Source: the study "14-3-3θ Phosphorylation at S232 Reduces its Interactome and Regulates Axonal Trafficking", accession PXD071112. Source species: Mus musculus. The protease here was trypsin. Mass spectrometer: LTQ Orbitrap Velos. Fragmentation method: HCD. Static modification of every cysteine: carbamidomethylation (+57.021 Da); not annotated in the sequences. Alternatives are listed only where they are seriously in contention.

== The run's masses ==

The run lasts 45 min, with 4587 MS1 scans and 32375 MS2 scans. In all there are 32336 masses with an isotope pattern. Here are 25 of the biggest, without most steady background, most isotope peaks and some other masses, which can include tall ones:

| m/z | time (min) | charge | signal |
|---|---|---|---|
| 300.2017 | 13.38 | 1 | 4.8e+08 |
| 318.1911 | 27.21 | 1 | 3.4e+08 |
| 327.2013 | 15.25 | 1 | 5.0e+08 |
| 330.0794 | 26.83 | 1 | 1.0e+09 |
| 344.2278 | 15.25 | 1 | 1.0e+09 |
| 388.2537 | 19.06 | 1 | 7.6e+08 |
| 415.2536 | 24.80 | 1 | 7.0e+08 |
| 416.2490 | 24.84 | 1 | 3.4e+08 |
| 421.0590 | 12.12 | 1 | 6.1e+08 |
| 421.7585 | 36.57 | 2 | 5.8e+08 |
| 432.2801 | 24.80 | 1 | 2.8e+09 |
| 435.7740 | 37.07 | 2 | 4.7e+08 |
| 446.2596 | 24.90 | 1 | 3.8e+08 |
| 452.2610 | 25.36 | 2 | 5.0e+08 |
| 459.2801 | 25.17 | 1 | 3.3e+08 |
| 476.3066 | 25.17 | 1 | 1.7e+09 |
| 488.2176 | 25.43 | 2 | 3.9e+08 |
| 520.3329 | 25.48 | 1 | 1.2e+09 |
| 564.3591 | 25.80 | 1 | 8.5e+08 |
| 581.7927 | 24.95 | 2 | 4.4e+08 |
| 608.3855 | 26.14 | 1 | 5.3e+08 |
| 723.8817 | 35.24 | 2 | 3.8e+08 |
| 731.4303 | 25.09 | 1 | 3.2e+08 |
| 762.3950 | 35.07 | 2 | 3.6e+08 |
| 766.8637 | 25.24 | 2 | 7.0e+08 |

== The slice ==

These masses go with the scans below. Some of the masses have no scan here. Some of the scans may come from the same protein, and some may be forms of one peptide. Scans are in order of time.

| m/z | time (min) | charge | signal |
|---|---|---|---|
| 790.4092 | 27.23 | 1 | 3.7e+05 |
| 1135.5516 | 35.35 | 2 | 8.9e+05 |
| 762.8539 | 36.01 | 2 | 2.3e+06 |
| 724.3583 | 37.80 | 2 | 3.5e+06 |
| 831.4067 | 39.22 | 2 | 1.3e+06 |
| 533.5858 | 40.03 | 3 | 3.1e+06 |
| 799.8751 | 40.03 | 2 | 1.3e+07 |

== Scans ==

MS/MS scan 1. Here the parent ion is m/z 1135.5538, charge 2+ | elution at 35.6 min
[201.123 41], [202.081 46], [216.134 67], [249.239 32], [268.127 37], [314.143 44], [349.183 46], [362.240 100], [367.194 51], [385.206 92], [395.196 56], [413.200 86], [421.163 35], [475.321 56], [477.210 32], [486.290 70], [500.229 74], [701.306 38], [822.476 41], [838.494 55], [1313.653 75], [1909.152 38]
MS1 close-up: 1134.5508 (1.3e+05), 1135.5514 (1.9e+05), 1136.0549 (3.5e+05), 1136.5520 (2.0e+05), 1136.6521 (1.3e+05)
Rank 1: QTTVSNSQQ[Ammonia-loss]AYQEAFEISKK
Estimated confidence: 0.15
Also possible: QTTVSNSQ[Ammonia-loss]QAYQEAFEISKK (prob. 0.15)
The site of the modification is ambiguous.
Source protein: 14-3-3 protein beta/alpha (Ywhab, Q9CQV8), if the peptide is right
Matched peaks for the leading candidate: 362.24 y3, 413.20 b4-17, 475.32 y4, 500.23 b5-17, 701.31 b7-17, 822.48 y7, 1313.65 y11

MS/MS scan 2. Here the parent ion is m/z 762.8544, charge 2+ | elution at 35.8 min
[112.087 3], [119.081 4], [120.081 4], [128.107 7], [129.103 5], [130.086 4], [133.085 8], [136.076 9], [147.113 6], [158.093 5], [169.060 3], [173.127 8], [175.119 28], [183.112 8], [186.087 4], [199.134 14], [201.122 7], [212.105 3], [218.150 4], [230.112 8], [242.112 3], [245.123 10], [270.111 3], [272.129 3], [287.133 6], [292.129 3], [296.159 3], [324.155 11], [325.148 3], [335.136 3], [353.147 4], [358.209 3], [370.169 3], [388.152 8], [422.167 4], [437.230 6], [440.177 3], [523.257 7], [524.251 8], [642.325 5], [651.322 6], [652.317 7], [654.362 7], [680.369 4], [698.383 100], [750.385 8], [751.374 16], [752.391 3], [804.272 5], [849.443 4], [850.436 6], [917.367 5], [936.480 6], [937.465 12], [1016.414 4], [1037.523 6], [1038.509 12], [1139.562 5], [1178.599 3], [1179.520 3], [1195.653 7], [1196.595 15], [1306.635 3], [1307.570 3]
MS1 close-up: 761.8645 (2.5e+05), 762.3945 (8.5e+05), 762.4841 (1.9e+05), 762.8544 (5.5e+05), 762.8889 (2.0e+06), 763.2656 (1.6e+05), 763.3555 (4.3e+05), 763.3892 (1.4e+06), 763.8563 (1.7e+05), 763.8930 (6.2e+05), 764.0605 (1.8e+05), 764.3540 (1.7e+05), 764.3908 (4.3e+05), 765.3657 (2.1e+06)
Rank 1: [Delta:H(2)C(2)]-M[Oxidation]DDREDLVYQAK
Estimated confidence: 0.35
Source protein: 14-3-3 protein epsilon (Ywhae, P62259), if the peptide is right
Matched peaks: 112.09 R-17 immonium, 129.10 y1-18, 130.09 y1-17, 136.08 Y immonium, 147.11 y1, 201.12 y2-17, 218.15 y2, 804.27 b6, 917.37 b7, 1179.52 b9, 1307.57 b10

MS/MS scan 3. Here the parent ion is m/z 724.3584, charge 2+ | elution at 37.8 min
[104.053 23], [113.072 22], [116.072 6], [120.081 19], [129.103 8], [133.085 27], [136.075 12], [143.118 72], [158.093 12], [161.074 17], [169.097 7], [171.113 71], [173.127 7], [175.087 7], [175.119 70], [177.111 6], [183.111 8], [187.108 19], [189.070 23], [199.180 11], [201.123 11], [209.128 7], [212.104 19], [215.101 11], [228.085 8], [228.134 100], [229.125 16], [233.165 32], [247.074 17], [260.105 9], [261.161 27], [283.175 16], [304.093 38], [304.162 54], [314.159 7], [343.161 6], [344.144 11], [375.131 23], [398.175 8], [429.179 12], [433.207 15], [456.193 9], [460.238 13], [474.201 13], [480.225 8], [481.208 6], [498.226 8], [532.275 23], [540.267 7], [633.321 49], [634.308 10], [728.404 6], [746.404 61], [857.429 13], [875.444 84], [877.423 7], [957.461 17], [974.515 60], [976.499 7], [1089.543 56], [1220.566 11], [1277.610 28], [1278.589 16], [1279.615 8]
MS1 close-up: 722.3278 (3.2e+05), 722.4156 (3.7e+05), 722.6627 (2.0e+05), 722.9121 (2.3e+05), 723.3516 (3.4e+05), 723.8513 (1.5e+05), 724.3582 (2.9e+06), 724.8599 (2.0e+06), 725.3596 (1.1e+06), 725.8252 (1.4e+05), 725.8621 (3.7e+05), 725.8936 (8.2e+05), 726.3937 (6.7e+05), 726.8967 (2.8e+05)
Rank 1: VAGMDVELTVEER
Estimated confidence: 0.99
Source protein: 14-3-3 protein epsilon (Ywhae, P62259)
Matched peaks: 104.05 M immonium, 143.12 a2, 158.09 y1-17, 161.07 internal GM-28, 171.11 b2, 173.13 internal TV-28, 175.12 y1, 183.11 internal TV-18, 187.11 internal DV-28, 189.07 internal GM, 201.12 internal TV, 215.10 internal DV, 228.13 b3, 247.07 internal MD, 260.11 internal AGM, 304.09 internal GMD, 304.16 y2, 344.14 internal DVE, 375.13 internal AGMD, 433.21 y3, 456.19 b5-18, 474.20 b5, 532.28 y4, 633.32 y5, 746.40 y6, 857.43 y7-18, 875.44 y7, 974.52 y8, 1089.54 y9, 1277.61 y11

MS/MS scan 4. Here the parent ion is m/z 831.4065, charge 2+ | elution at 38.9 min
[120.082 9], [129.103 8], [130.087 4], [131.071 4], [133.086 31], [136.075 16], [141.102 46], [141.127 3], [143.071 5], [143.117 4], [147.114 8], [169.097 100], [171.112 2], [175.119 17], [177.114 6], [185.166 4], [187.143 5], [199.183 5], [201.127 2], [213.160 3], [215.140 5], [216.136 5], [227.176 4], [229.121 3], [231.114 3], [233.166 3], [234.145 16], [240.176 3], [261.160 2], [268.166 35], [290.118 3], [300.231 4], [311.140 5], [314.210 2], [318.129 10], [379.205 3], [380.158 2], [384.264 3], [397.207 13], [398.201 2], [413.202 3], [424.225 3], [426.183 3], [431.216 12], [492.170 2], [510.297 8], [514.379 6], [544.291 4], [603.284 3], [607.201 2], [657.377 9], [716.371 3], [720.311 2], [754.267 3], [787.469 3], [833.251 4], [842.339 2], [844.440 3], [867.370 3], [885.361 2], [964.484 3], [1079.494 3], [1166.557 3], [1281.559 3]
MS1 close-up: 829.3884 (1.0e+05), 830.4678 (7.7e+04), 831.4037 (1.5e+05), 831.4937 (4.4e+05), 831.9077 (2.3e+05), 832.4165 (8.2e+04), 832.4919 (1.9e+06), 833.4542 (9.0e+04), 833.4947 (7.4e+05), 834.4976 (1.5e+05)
Rank 1: APVLDSDGSYFIYSK
Estimated confidence: 0.99
Source protein: Immunoglobulin heavy constant gamma 2B (Ighg2b, P01867)
Matched peaks: 120.08 F immonium, 129.10 y1-18, 130.09 y1-17, 136.08 Y immonium, 141.10 a2, 147.11 y1, 169.10 b2, 185.17 internal VL-28, 213.16 internal VL, 216.14 y2-18, 229.12 internal LD, 233.17 internal FI-28, 234.15 y2, 261.16 internal FI, 268.17 b3, 311.14 internal YF, 379.21 y3-18, 397.21 y3, 424.23 internal YFI, 510.30 y4, 964.48 y8, 1079.49 y9, 1166.56 y10, 1281.56 y11

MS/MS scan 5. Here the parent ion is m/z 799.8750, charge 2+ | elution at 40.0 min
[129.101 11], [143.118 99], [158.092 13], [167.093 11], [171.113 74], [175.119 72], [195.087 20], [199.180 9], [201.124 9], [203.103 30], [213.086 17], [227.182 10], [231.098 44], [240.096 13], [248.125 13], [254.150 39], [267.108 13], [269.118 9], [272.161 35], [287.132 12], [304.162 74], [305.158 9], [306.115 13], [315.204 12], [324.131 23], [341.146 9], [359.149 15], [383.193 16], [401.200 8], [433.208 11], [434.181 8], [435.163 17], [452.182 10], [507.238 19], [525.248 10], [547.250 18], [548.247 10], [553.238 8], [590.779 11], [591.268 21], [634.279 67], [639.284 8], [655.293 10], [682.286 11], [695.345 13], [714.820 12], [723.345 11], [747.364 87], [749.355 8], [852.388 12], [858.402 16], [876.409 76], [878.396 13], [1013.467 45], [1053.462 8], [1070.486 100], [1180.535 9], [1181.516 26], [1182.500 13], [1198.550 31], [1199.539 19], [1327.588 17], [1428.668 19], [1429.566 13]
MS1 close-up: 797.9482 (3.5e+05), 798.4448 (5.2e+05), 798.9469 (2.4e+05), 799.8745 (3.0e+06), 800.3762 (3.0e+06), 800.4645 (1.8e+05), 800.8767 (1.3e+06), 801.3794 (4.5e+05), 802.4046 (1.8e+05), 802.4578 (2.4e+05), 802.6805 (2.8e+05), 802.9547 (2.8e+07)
Rank 1: AVTEQGHELSNEER
Estimated confidence: 0.99
Source protein: 14-3-3 protein beta/alpha (Ywhab, Q9CQV8)
Matched peaks: 143.12 a2, 158.09 y1-17, 167.09 internal GH-28, 171.11 b2, 175.12 y1, 195.09 internal GH, 201.12 internal VT, 203.10 internal TE-28, 213.09 internal TE-18, 231.10 internal TE, 254.15 b3-18, 267.11 internal HE, 272.16 b3, 287.13 y2-17, 304.16 y2, 324.13 internal GHE, 383.19 b4-18, 401.20 b4, 433.21 y3, 507.24 y8^2, 547.25 y4, 590.78 y10-18^2, 591.27 y10-17^2, 634.28 y5, 639.28 b12-18^2, 655.29 y11-18^2, 695.35 a7, 714.82 y12^2, 723.35 b7, 747.36 y6, 852.39 b8, 858.40 y7-18, 876.41 y7, 1013.47 y8, 1053.46 y9-17, 1070.49 y9, 1180.54 y10-18, 1181.52 y10-17, 1198.55 y10, 1327.59 y11

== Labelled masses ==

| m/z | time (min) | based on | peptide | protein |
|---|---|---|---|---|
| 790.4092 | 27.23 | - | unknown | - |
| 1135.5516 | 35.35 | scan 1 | QTTVSNSQQ[Ammonia-loss]AYQEAFEISKK (only a guess) | Ywhab, if the peptide is right |
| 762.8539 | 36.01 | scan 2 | [Delta:H(2)C(2)]-M[Oxidation]DDREDLVYQAK (only a guess) | Ywhae, if the peptide is right |
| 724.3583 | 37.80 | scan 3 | VAGMDVELTVEER | Ywhae |
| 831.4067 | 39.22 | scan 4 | APVLDSDGSYFIYSK | Ighg2b |
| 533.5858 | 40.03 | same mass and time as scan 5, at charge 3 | AVTEQGHELSNEER | Ywhab |
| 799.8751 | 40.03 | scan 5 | AVTEQGHELSNEER | Ywhab |